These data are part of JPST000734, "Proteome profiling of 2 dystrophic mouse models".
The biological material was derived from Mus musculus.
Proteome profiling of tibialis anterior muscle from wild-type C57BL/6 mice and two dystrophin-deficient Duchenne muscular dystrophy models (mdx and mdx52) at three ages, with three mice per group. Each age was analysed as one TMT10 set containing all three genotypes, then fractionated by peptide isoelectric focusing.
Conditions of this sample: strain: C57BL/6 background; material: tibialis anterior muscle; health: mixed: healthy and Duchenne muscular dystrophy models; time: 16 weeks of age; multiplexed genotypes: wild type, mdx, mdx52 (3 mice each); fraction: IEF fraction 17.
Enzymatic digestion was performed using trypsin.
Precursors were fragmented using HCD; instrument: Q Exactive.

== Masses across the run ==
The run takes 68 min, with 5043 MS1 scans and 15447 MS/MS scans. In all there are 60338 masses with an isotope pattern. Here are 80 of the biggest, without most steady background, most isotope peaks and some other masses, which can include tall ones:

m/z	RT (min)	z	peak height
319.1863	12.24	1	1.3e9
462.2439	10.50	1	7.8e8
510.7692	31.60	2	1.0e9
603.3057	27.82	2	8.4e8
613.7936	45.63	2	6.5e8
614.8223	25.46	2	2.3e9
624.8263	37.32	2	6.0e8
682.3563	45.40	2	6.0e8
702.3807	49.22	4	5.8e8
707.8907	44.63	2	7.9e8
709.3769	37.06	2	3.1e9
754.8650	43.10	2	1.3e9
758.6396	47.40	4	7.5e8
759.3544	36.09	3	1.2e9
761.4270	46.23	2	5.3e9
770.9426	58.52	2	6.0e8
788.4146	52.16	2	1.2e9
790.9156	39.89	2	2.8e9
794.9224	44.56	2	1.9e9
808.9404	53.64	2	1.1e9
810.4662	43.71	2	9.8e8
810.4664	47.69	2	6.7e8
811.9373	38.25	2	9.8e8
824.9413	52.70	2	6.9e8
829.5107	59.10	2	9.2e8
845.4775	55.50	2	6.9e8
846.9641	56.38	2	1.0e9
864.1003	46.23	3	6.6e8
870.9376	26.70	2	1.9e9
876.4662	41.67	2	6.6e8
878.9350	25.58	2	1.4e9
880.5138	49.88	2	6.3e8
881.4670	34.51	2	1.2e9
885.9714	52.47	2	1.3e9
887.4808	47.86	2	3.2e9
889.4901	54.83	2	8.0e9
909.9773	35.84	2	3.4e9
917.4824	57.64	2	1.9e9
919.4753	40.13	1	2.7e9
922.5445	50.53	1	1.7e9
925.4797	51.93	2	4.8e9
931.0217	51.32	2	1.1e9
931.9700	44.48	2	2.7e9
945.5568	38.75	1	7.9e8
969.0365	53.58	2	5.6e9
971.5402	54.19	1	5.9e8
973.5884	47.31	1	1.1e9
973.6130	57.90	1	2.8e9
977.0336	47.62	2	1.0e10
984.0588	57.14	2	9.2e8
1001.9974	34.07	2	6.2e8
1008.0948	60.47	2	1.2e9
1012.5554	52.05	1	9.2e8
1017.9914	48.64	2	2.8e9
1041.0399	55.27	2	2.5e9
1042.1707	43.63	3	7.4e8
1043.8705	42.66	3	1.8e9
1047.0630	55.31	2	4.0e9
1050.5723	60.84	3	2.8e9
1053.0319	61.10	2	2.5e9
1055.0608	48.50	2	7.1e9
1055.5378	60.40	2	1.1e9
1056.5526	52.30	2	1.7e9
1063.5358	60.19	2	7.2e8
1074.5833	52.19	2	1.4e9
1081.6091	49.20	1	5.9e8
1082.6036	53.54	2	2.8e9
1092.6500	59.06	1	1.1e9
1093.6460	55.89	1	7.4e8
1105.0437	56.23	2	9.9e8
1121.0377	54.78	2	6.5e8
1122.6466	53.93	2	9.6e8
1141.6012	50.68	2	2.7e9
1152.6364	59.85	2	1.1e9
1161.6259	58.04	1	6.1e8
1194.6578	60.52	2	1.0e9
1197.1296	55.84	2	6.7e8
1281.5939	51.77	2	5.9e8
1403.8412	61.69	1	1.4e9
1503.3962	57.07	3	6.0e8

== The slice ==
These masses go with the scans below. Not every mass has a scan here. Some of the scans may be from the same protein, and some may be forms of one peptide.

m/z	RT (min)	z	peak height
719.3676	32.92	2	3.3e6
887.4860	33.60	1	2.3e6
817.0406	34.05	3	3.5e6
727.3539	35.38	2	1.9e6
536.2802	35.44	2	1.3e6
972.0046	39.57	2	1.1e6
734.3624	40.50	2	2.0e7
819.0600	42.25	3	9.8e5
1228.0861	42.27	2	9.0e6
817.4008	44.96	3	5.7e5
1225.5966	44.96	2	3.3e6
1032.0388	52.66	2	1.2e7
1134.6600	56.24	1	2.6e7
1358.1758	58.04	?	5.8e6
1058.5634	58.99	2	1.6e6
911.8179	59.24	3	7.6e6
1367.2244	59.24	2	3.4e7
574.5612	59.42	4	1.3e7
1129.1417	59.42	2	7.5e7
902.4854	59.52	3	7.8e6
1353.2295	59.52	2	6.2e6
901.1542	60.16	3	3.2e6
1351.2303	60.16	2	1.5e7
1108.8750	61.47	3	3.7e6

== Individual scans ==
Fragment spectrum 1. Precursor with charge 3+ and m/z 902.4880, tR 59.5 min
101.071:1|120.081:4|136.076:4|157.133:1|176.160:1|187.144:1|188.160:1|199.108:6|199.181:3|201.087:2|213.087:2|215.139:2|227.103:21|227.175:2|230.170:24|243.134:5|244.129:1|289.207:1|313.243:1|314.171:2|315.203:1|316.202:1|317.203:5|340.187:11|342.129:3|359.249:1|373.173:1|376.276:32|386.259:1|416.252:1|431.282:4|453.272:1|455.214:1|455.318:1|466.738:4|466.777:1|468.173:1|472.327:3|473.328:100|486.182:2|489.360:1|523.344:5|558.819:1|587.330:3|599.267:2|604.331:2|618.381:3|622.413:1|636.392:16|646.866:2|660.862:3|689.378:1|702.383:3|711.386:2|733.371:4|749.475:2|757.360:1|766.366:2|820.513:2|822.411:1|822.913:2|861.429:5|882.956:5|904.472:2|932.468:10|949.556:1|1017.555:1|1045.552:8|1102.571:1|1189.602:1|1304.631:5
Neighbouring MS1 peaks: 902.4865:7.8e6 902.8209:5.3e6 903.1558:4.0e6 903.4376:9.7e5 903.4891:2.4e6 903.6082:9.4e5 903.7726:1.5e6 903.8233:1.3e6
Assignment: [+229.1629]-SPW[+3.9949]EQAIGSDPELLEALYPK[+229.1629] [90%]
Protein: Myozenin-2 (Myoz2, Q9JJW5)
Labelled peaks: 376.276 [y_1], 473.328 [y_2], 636.392 [y_3], 749.475 [y_4], 820.513 [y_5], 949.556 [y_6], 317.203 [b_1], 604.331 [b_3], 733.371 [b_4], 861.429 [b_5], 932.468 [b_6], 1045.552 [b_7], 1102.571 [b_8], 1189.602 [b_9], 1304.631 [b_10], 359.249 [y_1-NH3], 455.318 [y_2-H2O], 618.381 [y_3-H2O], 289.207 [a_1], 386.259 [a_2], 904.472 [a_6], 1017.555 [a_7], 199.108 [int(PE-CO)], 199.181 [int(LL-CO)], 201.087 [int(EA)], 213.087 [int(DP)], 215.139 [int(EL-CO)], 227.103 [int(PE)], 227.175 [int(LL)], 243.134 [int(EL)], 314.171 [int(LEA)], 340.187 [int(PEL)], 342.129 [int(DPE)], 373.173 [int(IGSD)], 453.272 [int(PELL)], 455.214 [int(DPEL)], 101.071 [imm Q], 136.076 [imm Y], 230.170 [intact tag]

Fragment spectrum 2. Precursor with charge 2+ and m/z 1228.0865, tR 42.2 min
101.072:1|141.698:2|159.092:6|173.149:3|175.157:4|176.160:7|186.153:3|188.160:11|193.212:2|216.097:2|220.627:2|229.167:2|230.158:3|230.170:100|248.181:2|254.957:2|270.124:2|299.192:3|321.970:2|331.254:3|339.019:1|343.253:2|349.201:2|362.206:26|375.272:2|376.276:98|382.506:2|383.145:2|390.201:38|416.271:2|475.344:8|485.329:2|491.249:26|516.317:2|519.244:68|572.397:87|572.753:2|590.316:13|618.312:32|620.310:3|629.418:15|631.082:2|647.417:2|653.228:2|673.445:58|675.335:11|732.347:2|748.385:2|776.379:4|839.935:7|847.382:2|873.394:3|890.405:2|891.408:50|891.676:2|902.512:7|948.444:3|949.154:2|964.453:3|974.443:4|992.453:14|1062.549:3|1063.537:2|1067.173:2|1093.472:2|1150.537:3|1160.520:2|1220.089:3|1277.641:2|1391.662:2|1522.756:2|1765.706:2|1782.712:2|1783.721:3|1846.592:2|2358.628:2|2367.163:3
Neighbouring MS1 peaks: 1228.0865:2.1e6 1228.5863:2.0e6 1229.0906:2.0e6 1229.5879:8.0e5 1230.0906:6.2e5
Assignment: [+229.1629]-C[+57.0215]EVGTDTWSQC[+57.0215]NDTPVK[+229.1629] [99%]
Protein: Myomesin-1 (Myom1, Q62234)
Labelled peaks: 376.276 [y_1], 475.344 [y_2], 572.397 [y_3], 673.445 [y_4], 902.512 [y_6], 1062.549 [y_7], 1277.641 [y_9], 390.201 [b_1], 519.244 [b_2], 618.312 [b_3], 675.335 [b_4], 776.379 [b_5], 891.408 [b_6], 992.453 [b_7], 1782.712 [b_13], 873.394 [b_6-H2O], 974.443 [b_7-H2O], 1160.520 [b_8-H2O], 1765.706 [b_13-NH3], 362.206 [a_1], 491.249 [a_2], 590.316 [a_3], 748.385 [a_5], 216.097 [int(SQ)], 101.072 [imm Q], 159.092 [imm W], 230.170 [intact tag], 1783.721 [b_13 isotope]

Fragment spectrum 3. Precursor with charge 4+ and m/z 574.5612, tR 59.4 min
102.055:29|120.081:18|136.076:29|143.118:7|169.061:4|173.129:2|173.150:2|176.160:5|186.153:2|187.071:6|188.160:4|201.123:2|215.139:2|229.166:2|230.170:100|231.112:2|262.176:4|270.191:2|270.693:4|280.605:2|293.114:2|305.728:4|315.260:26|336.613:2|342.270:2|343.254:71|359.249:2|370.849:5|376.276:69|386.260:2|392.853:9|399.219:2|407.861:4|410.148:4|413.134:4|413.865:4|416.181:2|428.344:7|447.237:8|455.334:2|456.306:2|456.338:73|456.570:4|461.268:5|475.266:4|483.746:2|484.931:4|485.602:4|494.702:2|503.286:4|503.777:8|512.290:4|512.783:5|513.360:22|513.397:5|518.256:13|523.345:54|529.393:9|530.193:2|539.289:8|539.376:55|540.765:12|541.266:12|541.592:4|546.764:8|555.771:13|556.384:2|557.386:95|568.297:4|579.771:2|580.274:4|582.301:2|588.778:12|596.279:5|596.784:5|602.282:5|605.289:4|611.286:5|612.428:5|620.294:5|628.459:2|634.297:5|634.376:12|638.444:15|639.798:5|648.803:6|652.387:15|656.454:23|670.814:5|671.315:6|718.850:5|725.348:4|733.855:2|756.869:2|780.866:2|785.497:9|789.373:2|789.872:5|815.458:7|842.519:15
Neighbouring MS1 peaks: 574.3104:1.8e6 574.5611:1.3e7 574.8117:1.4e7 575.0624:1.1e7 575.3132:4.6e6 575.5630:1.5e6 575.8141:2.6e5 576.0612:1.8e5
Assignment: unassigned

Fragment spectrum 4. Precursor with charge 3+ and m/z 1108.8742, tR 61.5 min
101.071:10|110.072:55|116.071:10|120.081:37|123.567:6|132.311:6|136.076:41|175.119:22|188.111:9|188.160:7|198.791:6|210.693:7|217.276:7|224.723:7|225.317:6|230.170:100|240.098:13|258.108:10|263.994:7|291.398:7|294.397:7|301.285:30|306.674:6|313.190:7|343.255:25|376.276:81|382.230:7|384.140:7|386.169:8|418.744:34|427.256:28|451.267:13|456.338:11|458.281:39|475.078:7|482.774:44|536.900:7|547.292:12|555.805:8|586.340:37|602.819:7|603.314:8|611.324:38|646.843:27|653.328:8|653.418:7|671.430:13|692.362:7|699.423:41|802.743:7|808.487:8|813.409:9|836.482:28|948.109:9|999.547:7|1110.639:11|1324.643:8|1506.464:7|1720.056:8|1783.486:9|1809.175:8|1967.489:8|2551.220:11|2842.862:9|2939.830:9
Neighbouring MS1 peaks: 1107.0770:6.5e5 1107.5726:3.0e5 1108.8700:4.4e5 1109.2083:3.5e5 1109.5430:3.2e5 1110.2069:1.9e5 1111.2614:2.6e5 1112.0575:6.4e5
Assignment: [+229.1629]-IDQLHQEQAFADFYM[+15.9949]FSELLSDYIR [99%]
Protein: Sorting nexin-2 (Snx2, Q9CWK8)
Labelled peaks: 175.119 [y_1], 451.267 [y_3], 653.328 [y_5], 343.255 [b_1], 458.281 [b_2], 586.340 [b_3], 699.423 [b_4], 836.482 [b_5], 418.744 [b_5++], 482.774 [b_6++], 547.292 [b_7++], 611.324 [b_8++], 646.843 [b_9++], 813.409 [b_12++], 671.430 [a_4], 808.487 [a_5], 240.098 [int(QE-H2O)], 258.108 [int(QE)], 386.169 [int(QEQ)], 101.071 [imm Q], 110.072 [imm H], 120.081 [imm F], 136.076 [imm Y], 230.170 [intact tag]

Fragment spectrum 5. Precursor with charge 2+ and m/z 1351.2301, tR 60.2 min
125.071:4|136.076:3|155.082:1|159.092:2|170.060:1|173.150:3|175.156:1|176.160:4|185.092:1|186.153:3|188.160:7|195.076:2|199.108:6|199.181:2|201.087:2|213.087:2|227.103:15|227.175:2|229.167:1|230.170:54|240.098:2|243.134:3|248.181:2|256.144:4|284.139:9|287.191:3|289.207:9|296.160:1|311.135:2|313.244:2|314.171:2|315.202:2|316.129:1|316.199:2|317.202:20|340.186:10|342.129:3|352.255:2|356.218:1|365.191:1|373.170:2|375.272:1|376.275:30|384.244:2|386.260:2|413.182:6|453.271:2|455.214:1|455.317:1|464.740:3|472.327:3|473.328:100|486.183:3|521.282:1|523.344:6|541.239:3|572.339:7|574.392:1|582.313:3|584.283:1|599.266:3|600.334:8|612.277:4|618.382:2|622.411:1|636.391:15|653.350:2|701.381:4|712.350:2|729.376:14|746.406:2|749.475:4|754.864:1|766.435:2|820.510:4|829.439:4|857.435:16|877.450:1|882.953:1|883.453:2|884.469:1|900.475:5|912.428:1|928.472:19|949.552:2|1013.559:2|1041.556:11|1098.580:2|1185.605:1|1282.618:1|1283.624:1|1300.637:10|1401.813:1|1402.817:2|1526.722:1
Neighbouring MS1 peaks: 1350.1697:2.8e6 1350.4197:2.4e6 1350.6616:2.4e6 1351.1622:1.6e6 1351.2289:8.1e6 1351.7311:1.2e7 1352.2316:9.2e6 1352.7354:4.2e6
Against scan 1, the neutral mass is about 4.00 Da lighter. The peaks in common include scan 1's b_1, y_1, y_2, y_3, y_4, y_5 and y_6. Shifted by that mass: that scan's b_3 to 600.334, b_4 to 729.376, b_5 to 857.435, b_6 to 928.472, b_7 to 1041.556.
Assignment: [+229.1629]-SPWEQAIGSDPELLEALYPK[+229.1629] [99%]
Protein: Myozenin-2 (Myoz2, Q9JJW5)
Labelled peaks: 376.275 [y_1], 473.328 [y_2], 636.391 [y_3], 749.475 [y_4], 820.510 [y_5], 949.552 [y_6], 1401.813 [y_10], 317.202 [b_1], 600.334 [b_3], 729.376 [b_4], 857.435 [b_5], 928.472 [b_6], 1041.556 [b_7], 1098.580 [b_8], 1185.605 [b_9], 1300.637 [b_10], 1526.722 [b_12], 455.317 [y_2-H2O], 618.382 [y_3-H2O], 1282.618 [b_10-H2O], 289.207 [a_1], 386.260 [a_2], 572.339 [a_3], 701.381 [a_4], 829.439 [a_5], 900.475 [a_6], 1013.559 [a_7], 185.092 [int(DP-CO)], 199.108 [int(PE-CO)], 199.181 [int(LL-CO)], 201.087 [int(EA)], 213.087 [int(DP)], 227.103 [int(PE)], 227.175 [int(LL)], 243.134 [int(EL)], 256.144 [int(PW-CO)], 284.139 [int(PW)], 296.160 [int(LEA-H2O)], 314.171 [int(LEA)], 316.129 [int(WE)], 340.186 [int(PEL)], 342.129 [int(DPE)], 356.218 [int(ELL)], 373.170 [int(IGSD)], 413.182 [int(PWE)], 453.271 [int(PELL)], 455.214 [int(DPEL)], 541.239 [int(PWEQ)], 582.313 [int(PELLE)], 612.277 [int(PWEQA)], 653.350 [int(PELLEA)], 136.076 [imm Y], 159.092 [imm W], 230.170 [intact tag], 1283.624 [b_10-H2O isotope], 1402.817 [y_10 isotope]

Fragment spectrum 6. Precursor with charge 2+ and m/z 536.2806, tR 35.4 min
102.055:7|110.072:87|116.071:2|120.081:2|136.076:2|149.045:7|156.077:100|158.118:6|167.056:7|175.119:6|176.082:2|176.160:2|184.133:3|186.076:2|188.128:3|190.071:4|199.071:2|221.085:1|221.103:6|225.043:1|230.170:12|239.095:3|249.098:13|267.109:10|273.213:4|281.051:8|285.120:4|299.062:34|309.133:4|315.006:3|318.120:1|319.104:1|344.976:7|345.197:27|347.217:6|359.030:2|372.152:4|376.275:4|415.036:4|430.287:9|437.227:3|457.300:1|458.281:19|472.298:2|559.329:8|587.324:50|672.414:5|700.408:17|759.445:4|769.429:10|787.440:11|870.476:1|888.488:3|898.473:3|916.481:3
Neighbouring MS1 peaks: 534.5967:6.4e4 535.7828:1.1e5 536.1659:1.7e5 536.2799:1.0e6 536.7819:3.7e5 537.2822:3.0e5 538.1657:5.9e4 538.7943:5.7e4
Assignment: [+229.1629]-DIELSEH [98%]
Protein: Myomesin 2 (Myom2, Q14BI5)
Labelled peaks: 156.077 [y_1], 285.120 [y_2], 372.152 [y_3], 345.197 [b_1], 458.281 [b_2], 587.324 [b_3], 700.408 [b_4], 787.440 [b_5], 916.481 [b_6], 267.109 [y_2-H2O], 769.429 [b_5-H2O], 898.473 [b_6-H2O], 430.287 [a_2], 559.329 [a_3], 672.414 [a_4], 759.445 [a_5], 888.488 [a_6], 102.055 [imm E], 110.072 [imm H], 230.170 [intact tag]

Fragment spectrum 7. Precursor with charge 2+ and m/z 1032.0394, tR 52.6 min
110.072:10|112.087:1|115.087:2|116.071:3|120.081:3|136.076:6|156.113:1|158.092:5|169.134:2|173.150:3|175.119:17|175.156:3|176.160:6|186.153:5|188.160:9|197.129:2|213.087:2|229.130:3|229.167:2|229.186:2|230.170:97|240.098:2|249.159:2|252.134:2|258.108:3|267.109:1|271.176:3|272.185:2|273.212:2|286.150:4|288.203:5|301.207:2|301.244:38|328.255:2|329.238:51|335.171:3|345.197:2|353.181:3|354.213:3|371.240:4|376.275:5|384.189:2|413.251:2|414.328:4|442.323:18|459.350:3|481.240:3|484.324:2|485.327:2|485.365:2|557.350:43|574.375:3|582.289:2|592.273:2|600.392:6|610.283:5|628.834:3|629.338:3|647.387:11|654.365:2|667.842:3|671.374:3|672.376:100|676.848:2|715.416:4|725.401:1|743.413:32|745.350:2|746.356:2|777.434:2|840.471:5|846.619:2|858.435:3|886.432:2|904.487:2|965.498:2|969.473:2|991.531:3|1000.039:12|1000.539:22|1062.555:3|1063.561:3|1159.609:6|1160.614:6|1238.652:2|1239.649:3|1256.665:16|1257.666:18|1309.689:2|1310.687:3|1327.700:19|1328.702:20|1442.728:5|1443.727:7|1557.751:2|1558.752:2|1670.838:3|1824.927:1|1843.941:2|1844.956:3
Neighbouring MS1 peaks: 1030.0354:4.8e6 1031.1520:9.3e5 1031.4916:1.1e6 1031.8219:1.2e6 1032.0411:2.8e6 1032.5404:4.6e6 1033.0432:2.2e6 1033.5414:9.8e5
Assignment: [+229.1629]-VLDDAPPGTQEYIM[+15.9949]LR [98%]
Protein: Isoform 3 of Fibroblast growth factor 13 (Fgf13, P70377-3) (or a close relative)
Labelled peaks: 175.119 [y_1], 288.203 [y_2], 329.238 [b_1], 442.323 [b_2], 557.350 [b_3], 672.376 [b_4], 743.413 [b_5], 840.471 [b_6], 158.092 [y_1-NH3], 271.176 [y_2-NH3], 371.240 [y_3-CH4SO], 484.324 [y_4-CH4SO], 647.387 [y_5-CH4SO], 904.487 [y_7-CH4SO], 1062.555 [y_9-CH4SO], 1159.609 [y_10-CH4SO], 1256.665 [y_11-CH4SO], 1327.700 [y_12-CH4SO], 1442.728 [y_13-CH4SO], 745.350 [y_13-NH3++], 1557.751 [y_14-CH4SO], 1670.838 [y_15-CH4SO], 654.365 [b_4-H2O], 725.401 [b_5-H2O], 301.244 [a_1], 414.328 [a_2], 715.416 [a_5], 1000.039 [parent-CH4SO++], 240.098 [int(QE-H2O)], 252.134 [int(PPG)], 258.108 [int(QE)], 353.181 [int(PPGT)], 384.189 [int(PGTQ)], 481.240 [int(PPGTQ)], 610.283 [int(PPGTQE)], 112.087 [imm R-NH3], 136.076 [imm Y], 230.170 [intact tag], 1000.539 [parent-CH4SO++ isotope], 1063.561 [y_9-CH4SO isotope], 1160.614 [y_10-CH4SO isotope], 1257.666 [y_11-CH4SO isotope], 1328.702 [y_12-CH4SO isotope], 1443.727 [y_13-CH4SO isotope], 1558.752 [y_14-CH4SO isotope]

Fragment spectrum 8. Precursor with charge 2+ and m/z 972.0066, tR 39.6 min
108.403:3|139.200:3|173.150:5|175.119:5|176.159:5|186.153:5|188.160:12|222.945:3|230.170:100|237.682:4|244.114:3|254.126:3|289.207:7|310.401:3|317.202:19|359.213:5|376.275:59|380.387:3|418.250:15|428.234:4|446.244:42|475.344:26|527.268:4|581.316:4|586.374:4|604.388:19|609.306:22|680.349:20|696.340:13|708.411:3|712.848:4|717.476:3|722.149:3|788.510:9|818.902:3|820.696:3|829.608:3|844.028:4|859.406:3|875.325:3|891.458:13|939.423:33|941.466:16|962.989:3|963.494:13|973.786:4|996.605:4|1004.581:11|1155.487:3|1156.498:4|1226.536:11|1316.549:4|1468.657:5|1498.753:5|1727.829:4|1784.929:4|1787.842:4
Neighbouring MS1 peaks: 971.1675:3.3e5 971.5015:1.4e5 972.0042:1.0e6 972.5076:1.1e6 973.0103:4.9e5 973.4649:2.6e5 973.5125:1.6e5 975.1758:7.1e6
Assignment: [+229.1629]-SEYSQDSEAIEVK[+229.1629] [99%]
Protein: Myomesin-1 (Myom1, Q62234)
Labelled peaks: 376.275 [y_1], 475.344 [y_2], 604.388 [y_3], 717.476 [y_4], 788.510 [y_5], 1004.581 [y_7], 317.202 [b_1], 446.244 [b_2], 609.306 [b_3], 696.340 [b_4], 939.423 [b_6], 1155.487 [b_8], 1226.536 [b_9], 1468.657 [b_11], 586.374 [y_3-H2O], 428.234 [b_2-H2O], 289.207 [a_1], 418.250 [a_2], 581.316 [a_3], 962.989 [parent-H2O++], 963.494 [parent-NH3++], 230.170 [intact tag], 1156.498 [b_8 isotope]

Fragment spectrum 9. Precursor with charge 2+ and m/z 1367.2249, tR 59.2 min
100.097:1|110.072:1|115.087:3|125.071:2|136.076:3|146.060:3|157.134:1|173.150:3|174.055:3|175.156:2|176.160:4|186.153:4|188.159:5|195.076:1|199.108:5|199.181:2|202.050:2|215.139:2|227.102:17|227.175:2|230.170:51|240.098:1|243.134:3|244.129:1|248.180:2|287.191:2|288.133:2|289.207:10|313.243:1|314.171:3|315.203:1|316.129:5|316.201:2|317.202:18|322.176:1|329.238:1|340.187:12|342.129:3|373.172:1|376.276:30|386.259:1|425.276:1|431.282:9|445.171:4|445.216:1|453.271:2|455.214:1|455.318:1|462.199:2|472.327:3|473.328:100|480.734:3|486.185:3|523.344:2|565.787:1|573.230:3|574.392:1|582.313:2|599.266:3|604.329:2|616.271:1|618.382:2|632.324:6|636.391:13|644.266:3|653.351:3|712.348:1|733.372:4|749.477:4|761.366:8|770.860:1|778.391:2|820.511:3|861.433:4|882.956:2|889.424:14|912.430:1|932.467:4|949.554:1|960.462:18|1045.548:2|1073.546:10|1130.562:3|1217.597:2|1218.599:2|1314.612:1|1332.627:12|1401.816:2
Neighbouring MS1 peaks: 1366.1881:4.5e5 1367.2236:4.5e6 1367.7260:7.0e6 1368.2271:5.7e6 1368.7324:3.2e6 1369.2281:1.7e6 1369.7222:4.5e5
Relative to scan 5, this peptide measures about 31.99 Da heavier. Recurring here: that scan's b_1, y_1, y_2, y_3, y_4, y_5, y_6 and y_10. Shifted by that mass: that scan's b_3 to 632.324, b_4 to 761.366, b_5 to 889.424, b_6 to 960.462, b_7 to 1073.546.
Assignment: [+229.1629]-SPW[+31.9898]EQAIGSDPELLEALYPK[+229.1629] [90%]
Protein: Myozenin-2 (Myoz2, Q9JJW5)
Labelled peaks: 376.276 [y_1], 473.328 [y_2], 636.391 [y_3], 749.477 [y_4], 820.511 [y_5], 949.554 [y_6], 1401.816 [y_10], 317.202 [b_1], 632.324 [b_3], 761.366 [b_4], 889.424 [b_5], 960.462 [b_6], 1073.546 [b_7], 1130.562 [b_8], 1217.597 [b_9], 1332.627 [b_10], 455.318 [y_2-H2O], 618.382 [y_3-H2O], 1314.612 [b_10-H2O], 289.207 [a_1], 386.259 [a_2], 604.329 [a_3], 733.372 [a_4], 861.433 [a_5], 932.467 [a_6], 1045.548 [a_7], 199.108 [int(PE-CO)], 199.181 [int(LL-CO)], 215.139 [int(EL-CO)], 227.102 [int(PE)], 227.175 [int(LL)], 243.134 [int(EL)], 288.133 [int(PW[+31.9898]-CO)], 314.171 [int(LEA)], 316.129 [int(PW[+31.9898])], 322.176 [int(PEL-H2O)], 340.187 [int(PEL)], 342.129 [int(DPE)], 373.172 [int(IGSD)], 445.171 [int(PW[+31.9898]E)], 453.271 [int(PELL)], 455.214 [int(DPEL)], 573.230 [int(PW[+31.9898]EQ)], 582.313 [int(PELLE)], 644.266 [int(PW[+31.9898]EQA)], 653.351 [int(PELLEA)], 136.076 [imm Y], 230.170 [intact tag], 1218.599 [b_9 isotope]

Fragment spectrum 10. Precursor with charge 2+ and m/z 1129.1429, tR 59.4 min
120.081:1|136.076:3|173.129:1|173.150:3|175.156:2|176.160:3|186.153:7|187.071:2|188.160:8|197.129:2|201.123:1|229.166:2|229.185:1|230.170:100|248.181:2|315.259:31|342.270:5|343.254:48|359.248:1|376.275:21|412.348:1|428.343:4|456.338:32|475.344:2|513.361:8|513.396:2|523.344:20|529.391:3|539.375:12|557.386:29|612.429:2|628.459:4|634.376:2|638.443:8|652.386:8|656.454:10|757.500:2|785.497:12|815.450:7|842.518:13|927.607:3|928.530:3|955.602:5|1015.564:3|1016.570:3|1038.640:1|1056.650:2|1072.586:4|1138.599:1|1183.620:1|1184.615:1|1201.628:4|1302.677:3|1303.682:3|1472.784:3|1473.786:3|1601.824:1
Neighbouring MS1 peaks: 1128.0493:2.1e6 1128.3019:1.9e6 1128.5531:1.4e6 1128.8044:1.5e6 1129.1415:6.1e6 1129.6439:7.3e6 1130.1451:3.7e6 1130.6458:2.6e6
Assignment: [+229.1629]-ILTVEGLTEGSLYEFK[+229.1629] [99%]
Protein: Myomesin 2 (Myom2, Q14BI5)
Labelled peaks: 376.275 [y_1], 523.344 [y_2], 652.386 [y_3], 815.450 [y_4], 928.530 [y_5], 1015.564 [y_6], 1072.586 [y_7], 1201.628 [y_8], 1302.677 [y_9], 1472.784 [y_11], 1601.824 [y_12], 343.254 [b_1], 456.338 [b_2], 557.386 [b_3], 656.454 [b_4], 785.497 [b_5], 842.518 [b_6], 955.602 [b_7], 1056.650 [b_8], 359.248 [y_1-NH3], 634.376 [y_3-H2O], 1183.620 [y_8-H2O], 539.375 [b_3-H2O], 638.443 [b_4-H2O], 1038.640 [b_8-H2O], 315.259 [a_1], 428.343 [a_2], 529.391 [a_3], 628.459 [a_4], 757.500 [a_5], 927.607 [a_7], 173.129 [int(TV-CO)], 187.071 [int(EG)], 201.123 [int(TV)], 120.081 [imm F], 136.076 [imm Y], 230.170 [intact tag], 1016.570 [y_6 isotope], 1184.615 [y_8-H2O isotope], 1303.682 [y_9 isotope], 1473.786 [y_11 isotope]

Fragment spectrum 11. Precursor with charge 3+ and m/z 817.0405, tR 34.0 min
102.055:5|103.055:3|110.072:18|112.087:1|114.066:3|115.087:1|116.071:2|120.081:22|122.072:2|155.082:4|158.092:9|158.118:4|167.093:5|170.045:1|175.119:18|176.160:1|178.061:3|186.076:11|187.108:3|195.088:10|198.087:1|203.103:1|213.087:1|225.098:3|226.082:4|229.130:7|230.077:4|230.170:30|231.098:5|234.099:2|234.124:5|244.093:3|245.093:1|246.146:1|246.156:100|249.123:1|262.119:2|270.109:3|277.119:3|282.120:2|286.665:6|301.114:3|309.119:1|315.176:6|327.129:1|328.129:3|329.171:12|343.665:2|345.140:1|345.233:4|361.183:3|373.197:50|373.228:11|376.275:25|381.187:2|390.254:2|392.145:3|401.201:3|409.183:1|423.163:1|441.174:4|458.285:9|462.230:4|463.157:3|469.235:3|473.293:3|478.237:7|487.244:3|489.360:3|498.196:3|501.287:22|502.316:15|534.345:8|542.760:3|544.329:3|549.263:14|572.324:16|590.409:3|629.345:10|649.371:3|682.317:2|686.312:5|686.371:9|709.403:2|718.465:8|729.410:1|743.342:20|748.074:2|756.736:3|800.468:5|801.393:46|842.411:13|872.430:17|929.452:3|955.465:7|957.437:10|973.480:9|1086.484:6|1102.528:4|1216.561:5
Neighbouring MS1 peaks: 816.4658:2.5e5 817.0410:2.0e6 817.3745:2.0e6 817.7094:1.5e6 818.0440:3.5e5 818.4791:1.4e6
Assignment: [+229.1629]-E[+14.0157]QAGGDATENFEDVGHSTDAR [90%]
Protein: Cytochrome b5 (Cyb5a, P56395)
Labelled peaks: 175.119 [y_1], 246.156 [y_2], 361.183 [y_3], 462.230 [y_4], 549.263 [y_5], 343.665 [y_6++], 743.342 [y_7], 842.411 [y_8], 957.437 [y_9], 1086.484 [y_10], 373.228 [b_1], 501.287 [b_2], 572.324 [b_3], 629.345 [b_4], 686.371 [b_5], 801.393 [b_6], 872.430 [b_7], 973.480 [b_8], 1102.528 [b_9], 1216.561 [b_10], 158.092 [y_1-NH3], 229.130 [y_2-NH3], 955.465 [b_8-H2O], 345.233 [a_1], 473.293 [a_2], 544.329 [a_3], 167.093 [int(GH-CO)], 195.088 [int(GH)], 203.103 [int(TE-CO)], 213.087 [int(TE-H2O)], 225.098 [int(HS)], 226.082 [int(EN-H2O)], 230.077 [int(GGD)], 231.098 [int(TE)], 234.124 [int(NF-CO)], 244.093 [int(EN)], 249.123 [int(FE-CO)], 262.119 [int(NF)], 277.119 [int(FE)], 282.120 [int(GHS)], 301.114 [int(AGGD)], 327.129 [int(TEN-H2O)], 345.140 [int(TEN)], 381.187 [int(VGHS)], 392.145 [int(FED)], 409.183 [int(DVGH)], 441.174 [int(HSTD)], 102.055 [imm E], 110.072 [imm H], 112.087 [imm R-NH3], 120.081 [imm F], 230.170 [intact tag]

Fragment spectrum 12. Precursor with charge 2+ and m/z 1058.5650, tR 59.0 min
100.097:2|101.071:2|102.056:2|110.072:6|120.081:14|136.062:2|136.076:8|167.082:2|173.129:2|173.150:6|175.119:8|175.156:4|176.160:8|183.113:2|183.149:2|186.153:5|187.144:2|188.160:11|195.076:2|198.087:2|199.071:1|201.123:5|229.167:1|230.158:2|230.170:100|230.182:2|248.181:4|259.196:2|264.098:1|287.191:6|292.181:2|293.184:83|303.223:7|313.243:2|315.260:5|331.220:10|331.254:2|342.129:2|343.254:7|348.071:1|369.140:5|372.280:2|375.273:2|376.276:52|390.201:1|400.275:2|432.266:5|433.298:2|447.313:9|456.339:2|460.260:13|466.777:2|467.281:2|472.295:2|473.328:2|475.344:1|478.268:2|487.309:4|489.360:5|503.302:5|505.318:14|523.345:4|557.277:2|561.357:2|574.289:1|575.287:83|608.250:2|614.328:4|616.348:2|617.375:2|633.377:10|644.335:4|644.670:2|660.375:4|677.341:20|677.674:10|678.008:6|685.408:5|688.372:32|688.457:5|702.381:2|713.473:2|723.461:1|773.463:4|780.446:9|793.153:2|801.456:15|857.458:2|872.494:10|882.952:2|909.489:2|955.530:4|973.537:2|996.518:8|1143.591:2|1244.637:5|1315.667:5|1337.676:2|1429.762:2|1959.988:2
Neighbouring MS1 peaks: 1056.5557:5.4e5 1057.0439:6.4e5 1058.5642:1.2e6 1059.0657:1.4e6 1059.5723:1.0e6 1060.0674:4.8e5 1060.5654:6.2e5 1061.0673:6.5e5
Assignment: [+229.1629]-TEDLLATFSEFQEK[+229.1629] [99%]
Protein: R3H and coiled-coil domain-containing protein 1 (R3hcc1, Q8BSI6)
Labelled peaks: 376.276 [y_1], 505.318 [y_2], 633.377 [y_3], 780.446 [y_4], 909.489 [y_5], 996.518 [y_6], 1143.591 [y_7], 1244.637 [y_8], 1315.667 [y_9], 331.220 [b_1], 460.260 [b_2], 575.287 [b_3], 688.372 [b_4], 801.456 [b_5], 872.494 [b_6], 973.537 [b_7], 487.309 [y_2-H2O], 616.348 [y_3-NH3], 557.277 [b_3-H2O], 955.530 [b_7-H2O], 303.223 [a_1], 432.266 [a_2], 660.375 [a_4], 773.463 [a_5], 101.071 [imm Q], 102.056 [imm E], 120.081 [imm F], 230.170 [intact tag]

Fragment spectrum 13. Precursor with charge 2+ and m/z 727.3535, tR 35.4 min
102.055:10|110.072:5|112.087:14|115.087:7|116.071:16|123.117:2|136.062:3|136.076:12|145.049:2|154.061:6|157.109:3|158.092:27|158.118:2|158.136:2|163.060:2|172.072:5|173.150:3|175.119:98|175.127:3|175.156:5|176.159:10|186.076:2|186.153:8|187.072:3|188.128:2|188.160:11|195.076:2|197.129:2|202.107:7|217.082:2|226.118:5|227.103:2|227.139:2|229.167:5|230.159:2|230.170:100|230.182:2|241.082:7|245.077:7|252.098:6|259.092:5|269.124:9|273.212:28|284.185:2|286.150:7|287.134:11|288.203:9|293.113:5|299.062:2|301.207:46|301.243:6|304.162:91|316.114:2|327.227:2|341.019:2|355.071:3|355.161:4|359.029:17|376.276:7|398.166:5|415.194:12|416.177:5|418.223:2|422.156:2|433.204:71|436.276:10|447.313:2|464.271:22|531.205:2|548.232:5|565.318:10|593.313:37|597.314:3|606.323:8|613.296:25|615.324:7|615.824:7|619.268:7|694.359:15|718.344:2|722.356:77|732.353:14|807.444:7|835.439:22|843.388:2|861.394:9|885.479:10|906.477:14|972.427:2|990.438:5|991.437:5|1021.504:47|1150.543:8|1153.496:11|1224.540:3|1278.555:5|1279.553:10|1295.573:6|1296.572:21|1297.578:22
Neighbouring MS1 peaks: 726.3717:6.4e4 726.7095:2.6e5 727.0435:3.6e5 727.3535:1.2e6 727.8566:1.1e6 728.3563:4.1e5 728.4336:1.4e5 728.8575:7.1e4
Assignment: [+229.1629]-AYEEIADEER [99%]
Protein: Myomesin 2 (Myom2, Q14BI5)
Labelled peaks: 175.119 [y_1], 304.162 [y_2], 433.204 [y_3], 548.232 [y_4], 619.268 [y_5], 732.353 [y_6], 861.394 [y_7], 990.438 [y_8], 1153.496 [y_9], 301.207 [b_1], 464.271 [b_2], 593.313 [b_3], 722.356 [b_4], 835.439 [b_5], 906.477 [b_6], 1021.504 [b_7], 1150.543 [b_8], 157.109 [y_1-H2O], 158.092 [y_1-NH3], 286.150 [y_2-H2O], 287.134 [y_2-NH3], 415.194 [y_3-H2O], 416.177 [y_3-NH3], 531.205 [y_4-NH3], 843.388 [y_7-H2O], 972.427 [y_8-H2O], 273.212 [a_1], 436.276 [a_2], 565.318 [a_3], 694.359 [a_4], 807.444 [a_5], 718.344 [parent-H2O++], 187.072 [int(AD)], 217.082 [int(DE-CO)], 241.082 [int(EE-H2O)], 245.077 [int(DE)], 259.092 [int(EE)], 293.113 [int(YE)], 316.114 [int(ADE)], 422.156 [int(YEE)], 102.055 [imm E], 112.087 [imm R-NH3], 136.076 [imm Y], 230.170 [intact tag], 991.437 [y_8 isotope]

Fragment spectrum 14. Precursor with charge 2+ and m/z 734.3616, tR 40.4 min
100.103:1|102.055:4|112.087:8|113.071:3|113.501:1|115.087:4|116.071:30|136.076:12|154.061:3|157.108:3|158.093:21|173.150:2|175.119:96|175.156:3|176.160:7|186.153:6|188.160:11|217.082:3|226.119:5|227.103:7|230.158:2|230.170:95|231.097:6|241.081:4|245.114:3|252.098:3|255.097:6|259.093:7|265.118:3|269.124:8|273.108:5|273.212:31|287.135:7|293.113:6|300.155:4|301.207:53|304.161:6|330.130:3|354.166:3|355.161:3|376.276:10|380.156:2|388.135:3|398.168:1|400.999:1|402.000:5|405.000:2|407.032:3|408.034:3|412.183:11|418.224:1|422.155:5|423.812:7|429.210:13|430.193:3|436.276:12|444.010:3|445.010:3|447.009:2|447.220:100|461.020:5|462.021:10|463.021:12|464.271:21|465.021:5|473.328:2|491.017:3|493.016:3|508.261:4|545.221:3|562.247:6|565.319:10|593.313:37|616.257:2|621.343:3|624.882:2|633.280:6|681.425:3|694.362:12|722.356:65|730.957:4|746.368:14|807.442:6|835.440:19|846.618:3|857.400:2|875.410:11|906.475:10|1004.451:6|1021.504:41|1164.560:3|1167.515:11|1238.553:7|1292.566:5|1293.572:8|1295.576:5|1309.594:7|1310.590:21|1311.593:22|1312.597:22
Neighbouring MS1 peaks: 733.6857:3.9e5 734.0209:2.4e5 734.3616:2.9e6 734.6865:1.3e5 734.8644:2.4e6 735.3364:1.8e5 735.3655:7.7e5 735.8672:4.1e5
Relative to scan 13, the neutral mass is about 14.02 Da heavier. The peaks in common include that scan's b_2, b_3, b_4, b_5, b_6, b_7, y_1 and y_2. Moved by the same mass: that scan's b_8 to 1164.560, y_3 to 447.220, y_4 to 562.247, y_5 to 633.280, y_6 to 746.368.
Assignment: [+229.1629]-AYEEIADE[+14.0157]ER [90%]
Protein: Myomesin 2 (Myom2, Q14BI5)
Labelled peaks: 175.119 [y_1], 304.161 [y_2], 447.220 [y_3], 562.247 [y_4], 633.280 [y_5], 746.368 [y_6], 875.410 [y_7], 1004.451 [y_8], 1167.515 [y_9], 301.207 [b_1], 464.271 [b_2], 593.313 [b_3], 722.356 [b_4], 835.440 [b_5], 906.475 [b_6], 1021.504 [b_7], 1164.560 [b_8], 157.108 [y_1-H2O], 158.093 [y_1-NH3], 287.135 [y_2-NH3], 429.210 [y_3-H2O], 430.193 [y_3-NH3], 545.221 [y_4-NH3], 616.257 [y_5-NH3], 857.400 [y_7-H2O], 273.212 [a_1], 436.276 [a_2], 565.319 [a_3], 694.362 [a_4], 807.442 [a_5], 231.097 [int(EE-CO)], 241.081 [int(EE-H2O)], 245.114 [int(E[+14.0157]E-CO)], 255.097 [int(E[+14.0157]E-H2O)], 259.093 [int(EE)], 265.118 [int(YE-CO)], 273.108 [int(E[+14.0157]E)], 293.113 [int(YE)], 300.155 [int(IAD)], 330.130 [int(ADE[+14.0157])], 388.135 [int(DE[+14.0157]E)], 422.155 [int(YEE)], 102.055 [imm E], 112.087 [imm R-NH3], 136.076 [imm Y], 230.170 [intact tag]

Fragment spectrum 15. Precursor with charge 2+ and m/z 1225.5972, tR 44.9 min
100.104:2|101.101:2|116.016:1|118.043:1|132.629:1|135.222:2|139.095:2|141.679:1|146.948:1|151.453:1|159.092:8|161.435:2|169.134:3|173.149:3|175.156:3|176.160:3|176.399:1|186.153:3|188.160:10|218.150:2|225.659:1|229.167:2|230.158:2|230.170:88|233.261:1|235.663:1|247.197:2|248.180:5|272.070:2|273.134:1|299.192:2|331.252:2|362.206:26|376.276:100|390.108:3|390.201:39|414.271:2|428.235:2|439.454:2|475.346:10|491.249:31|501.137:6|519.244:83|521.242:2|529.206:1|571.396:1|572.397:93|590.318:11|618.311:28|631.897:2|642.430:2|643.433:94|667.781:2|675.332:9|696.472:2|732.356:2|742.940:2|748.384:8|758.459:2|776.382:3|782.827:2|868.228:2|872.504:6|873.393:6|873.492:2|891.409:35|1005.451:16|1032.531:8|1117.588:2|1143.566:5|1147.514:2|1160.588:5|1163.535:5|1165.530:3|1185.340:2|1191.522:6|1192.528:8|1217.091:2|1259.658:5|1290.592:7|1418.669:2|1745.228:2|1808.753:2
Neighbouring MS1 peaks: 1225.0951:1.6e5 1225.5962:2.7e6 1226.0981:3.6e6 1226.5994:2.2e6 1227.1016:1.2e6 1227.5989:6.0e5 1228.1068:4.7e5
Assignment: [+229.1629]-C[+57.0215]EVGTN[+0.9840]NWVQC[+57.0215]NDAPVK[+229.1629] [99%]
Protein: Myomesin 2 (Myom2, Q14BI5)
Labelled peaks: 376.276 [y_1], 475.346 [y_2], 572.397 [y_3], 643.433 [y_4], 758.459 [y_5], 872.504 [y_6], 1032.531 [y_7], 1160.588 [y_8], 1259.658 [y_9], 390.201 [b_1], 519.244 [b_2], 618.311 [b_3], 675.332 [b_4], 776.382 [b_5], 891.409 [b_6], 1005.451 [b_7], 1191.522 [b_8], 1290.592 [b_9], 1418.669 [b_10], 1143.566 [y_8-NH3], 873.393 [b_6-H2O], 362.206 [a_1], 491.249 [a_2], 590.318 [a_3], 748.384 [a_5], 1163.535 [a_8], 1217.091 [parent-NH3++], 390.108 [int(C[+57.0215]ND)], 159.092 [imm W], 230.170 [intact tag], 1192.528 [b_8 isotope]

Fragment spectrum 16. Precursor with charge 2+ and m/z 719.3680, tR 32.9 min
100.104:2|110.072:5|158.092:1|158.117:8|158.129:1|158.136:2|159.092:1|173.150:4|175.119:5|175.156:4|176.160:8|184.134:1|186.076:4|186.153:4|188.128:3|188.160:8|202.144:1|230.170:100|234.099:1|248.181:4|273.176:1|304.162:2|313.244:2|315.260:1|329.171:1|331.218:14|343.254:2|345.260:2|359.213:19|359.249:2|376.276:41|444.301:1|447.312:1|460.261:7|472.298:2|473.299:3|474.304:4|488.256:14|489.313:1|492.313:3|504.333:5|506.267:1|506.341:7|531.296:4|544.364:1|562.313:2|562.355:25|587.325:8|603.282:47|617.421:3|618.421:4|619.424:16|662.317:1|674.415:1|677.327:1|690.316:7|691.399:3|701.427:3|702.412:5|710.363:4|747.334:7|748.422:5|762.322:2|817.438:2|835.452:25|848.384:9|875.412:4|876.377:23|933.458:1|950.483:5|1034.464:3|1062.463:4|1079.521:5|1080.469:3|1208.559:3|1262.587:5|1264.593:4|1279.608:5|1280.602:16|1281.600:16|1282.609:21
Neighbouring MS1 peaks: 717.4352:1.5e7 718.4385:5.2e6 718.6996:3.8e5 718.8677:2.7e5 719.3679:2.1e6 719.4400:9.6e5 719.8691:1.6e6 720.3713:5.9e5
Assignment: [+229.1629]-EEDSGEWK[+229.1629] [99%]
Protein: Myomesin 2 (Myom2, Q14BI5)
Labelled peaks: 376.276 [y_1], 562.355 [y_2], 691.399 [y_3], 748.422 [y_4], 835.452 [y_5], 950.483 [y_6], 1079.521 [y_7], 359.213 [b_1], 488.256 [b_2], 603.282 [b_3], 690.316 [b_4], 747.334 [b_5], 876.377 [b_6], 1062.463 [b_7], 359.249 [y_1-NH3], 817.438 [y_5-H2O], 933.458 [y_6-NH3], 331.218 [a_1], 460.261 [a_2], 662.317 [a_4], 848.384 [a_6], 1034.464 [a_7], 710.363 [parent-H2O++], 159.092 [imm W], 230.170 [intact tag]

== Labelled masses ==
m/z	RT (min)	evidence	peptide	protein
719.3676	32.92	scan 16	[+229.1629]-EEDSGEWK[+229.1629]	Myom2
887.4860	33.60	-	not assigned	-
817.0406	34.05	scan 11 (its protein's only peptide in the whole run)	[+229.1629]-E[+14.0157]QAGGDATENFEDVGHSTDAR	Cyb5a (rests on one peptide)
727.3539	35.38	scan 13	[+229.1629]-AYEEIADEER	Myom2
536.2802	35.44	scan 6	[+229.1629]-DIELSEH	Myom2
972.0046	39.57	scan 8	[+229.1629]-SEYSQDSEAIEVK[+229.1629]	Myom1
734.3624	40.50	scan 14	[+229.1629]-AYEEIADE[+14.0157]ER	Myom2
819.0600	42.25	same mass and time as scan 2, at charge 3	[+229.1629]-C[+57.0215]EVGTDTWSQC[+57.0215]NDTPVK[+229.1629]	Myom1
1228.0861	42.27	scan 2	[+229.1629]-C[+57.0215]EVGTDTWSQC[+57.0215]NDTPVK[+229.1629]	Myom1
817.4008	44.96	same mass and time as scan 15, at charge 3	[+229.1629]-C[+57.0215]EVGTN[+0.9840]NWVQC[+57.0215]NDAPVK[+229.1629]	Myom2
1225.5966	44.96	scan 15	[+229.1629]-C[+57.0215]EVGTN[+0.9840]NWVQC[+57.0215]NDAPVK[+229.1629]	Myom2
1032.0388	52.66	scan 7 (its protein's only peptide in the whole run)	[+229.1629]-VLDDAPPGTQEYIM[+15.9949]LR	Fgf13 (or a close relative) (rests on one peptide)
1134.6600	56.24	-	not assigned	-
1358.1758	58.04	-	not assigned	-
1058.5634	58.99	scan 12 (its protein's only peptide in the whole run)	[+229.1629]-TEDLLATFSEFQEK[+229.1629]	R3hcc1 (rests on one peptide)
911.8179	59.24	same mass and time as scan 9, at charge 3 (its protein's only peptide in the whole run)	[+229.1629]-SPW[+31.9898]EQAIGSDPELLEALYPK[+229.1629]	Myoz2 (rests on one peptide)
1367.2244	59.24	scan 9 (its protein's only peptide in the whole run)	[+229.1629]-SPW[+31.9898]EQAIGSDPELLEALYPK[+229.1629]	Myoz2 (rests on one peptide)
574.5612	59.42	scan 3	not assigned	-
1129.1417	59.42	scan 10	[+229.1629]-ILTVEGLTEGSLYEFK[+229.1629]	Myom2
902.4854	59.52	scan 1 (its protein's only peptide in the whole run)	[+229.1629]-SPW[+3.9949]EQAIGSDPELLEALYPK[+229.1629]	Myoz2 (rests on one peptide)
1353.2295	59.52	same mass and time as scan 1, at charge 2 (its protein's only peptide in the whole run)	[+229.1629]-SPW[+3.9949]EQAIGSDPELLEALYPK[+229.1629]	Myoz2 (rests on one peptide)
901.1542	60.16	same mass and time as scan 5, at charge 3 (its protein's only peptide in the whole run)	[+229.1629]-SPWEQAIGSDPELLEALYPK[+229.1629]	Myoz2 (rests on one peptide)
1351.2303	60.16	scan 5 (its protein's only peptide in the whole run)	[+229.1629]-SPWEQAIGSDPELLEALYPK[+229.1629]	Myoz2 (rests on one peptide)
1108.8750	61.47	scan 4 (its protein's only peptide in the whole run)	[+229.1629]-IDQLHQEQAFADFYM[+15.9949]FSELLSDYIR	Snx2 (rests on one peptide)

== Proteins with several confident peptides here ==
- Scans 2 and 8: 2 peptides of Myomesin-1 (Myom1, Q62234). These scans cover residues 529-545 and 800-812 of its 1667 residues.
- Scans 6, 10, 13, 14, 15 and 16: 5 peptides of Myomesin 2 (Myom2, Q14BI5). These scans cover residues 422-438, 769-784, 853-860, 946-955 and 1384-1390 of its 1463 residues.